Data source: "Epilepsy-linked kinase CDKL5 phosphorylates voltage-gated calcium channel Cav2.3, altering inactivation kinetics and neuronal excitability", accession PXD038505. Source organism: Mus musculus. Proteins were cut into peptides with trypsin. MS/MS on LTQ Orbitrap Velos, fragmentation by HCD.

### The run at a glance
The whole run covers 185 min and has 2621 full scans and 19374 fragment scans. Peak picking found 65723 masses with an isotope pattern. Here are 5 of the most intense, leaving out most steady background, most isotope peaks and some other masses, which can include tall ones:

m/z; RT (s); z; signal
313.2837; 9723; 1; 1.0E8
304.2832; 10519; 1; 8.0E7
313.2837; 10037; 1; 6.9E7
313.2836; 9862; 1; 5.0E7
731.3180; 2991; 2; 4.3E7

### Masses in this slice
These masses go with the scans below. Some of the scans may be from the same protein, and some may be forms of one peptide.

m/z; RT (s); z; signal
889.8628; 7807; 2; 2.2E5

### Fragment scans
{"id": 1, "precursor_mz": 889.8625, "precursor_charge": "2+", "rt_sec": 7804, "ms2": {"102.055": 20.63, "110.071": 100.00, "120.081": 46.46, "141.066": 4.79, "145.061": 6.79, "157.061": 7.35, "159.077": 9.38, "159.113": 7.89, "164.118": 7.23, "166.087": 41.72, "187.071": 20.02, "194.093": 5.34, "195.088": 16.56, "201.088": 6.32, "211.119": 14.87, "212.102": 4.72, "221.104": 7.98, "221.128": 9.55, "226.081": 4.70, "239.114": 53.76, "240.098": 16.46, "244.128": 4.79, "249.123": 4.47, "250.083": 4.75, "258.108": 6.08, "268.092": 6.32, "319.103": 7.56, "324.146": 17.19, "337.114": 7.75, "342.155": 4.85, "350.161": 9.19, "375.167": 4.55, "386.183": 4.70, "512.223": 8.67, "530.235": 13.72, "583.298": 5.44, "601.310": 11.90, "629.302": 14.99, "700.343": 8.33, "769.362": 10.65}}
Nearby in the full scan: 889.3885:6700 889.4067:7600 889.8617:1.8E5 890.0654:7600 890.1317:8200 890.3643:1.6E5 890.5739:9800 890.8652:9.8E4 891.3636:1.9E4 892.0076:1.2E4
Fragment annotation:
166.087: y1
239.114: b2
386.183: b3
530.235: b5
629.302: b6
700.343: b7
221.104: b2-H2O
512.223: b5-H2O
769.362: b8-H3PO4
211.119: a2
601.310: a6
145.061: int(SG)
159.077: int(GE-CO)
187.071: int(GE)
201.088: int(EA)
221.128: int(TF-CO)
240.098: int(GEA-H2O)
244.128: int(SGV)
249.123: int(TF)
258.108: int(GEA)
102.055: imm E
110.071: imm H
120.081: imm F
Top candidate: HTFSGVAS(ph)VESSSGEAF, toss-up, 60%; alternatively HTFSGVASVES(ph)SSGEAF, long shot, 10%; alternatively HTFSGVASVESS(ph)SGEAF, long shot, 5%
Same sequence; the site is what is uncertain.
Source protein: Alpha-2-HS-glycoprotein (AHSG, P12763, Bos taurus), a common contaminant, if the peptide is right

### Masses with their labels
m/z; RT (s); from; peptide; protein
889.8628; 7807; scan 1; HTFSGVAS(ph)VESSSGEAF (uncertain); AHSG of Bos taurus, a contaminant, if the peptide is right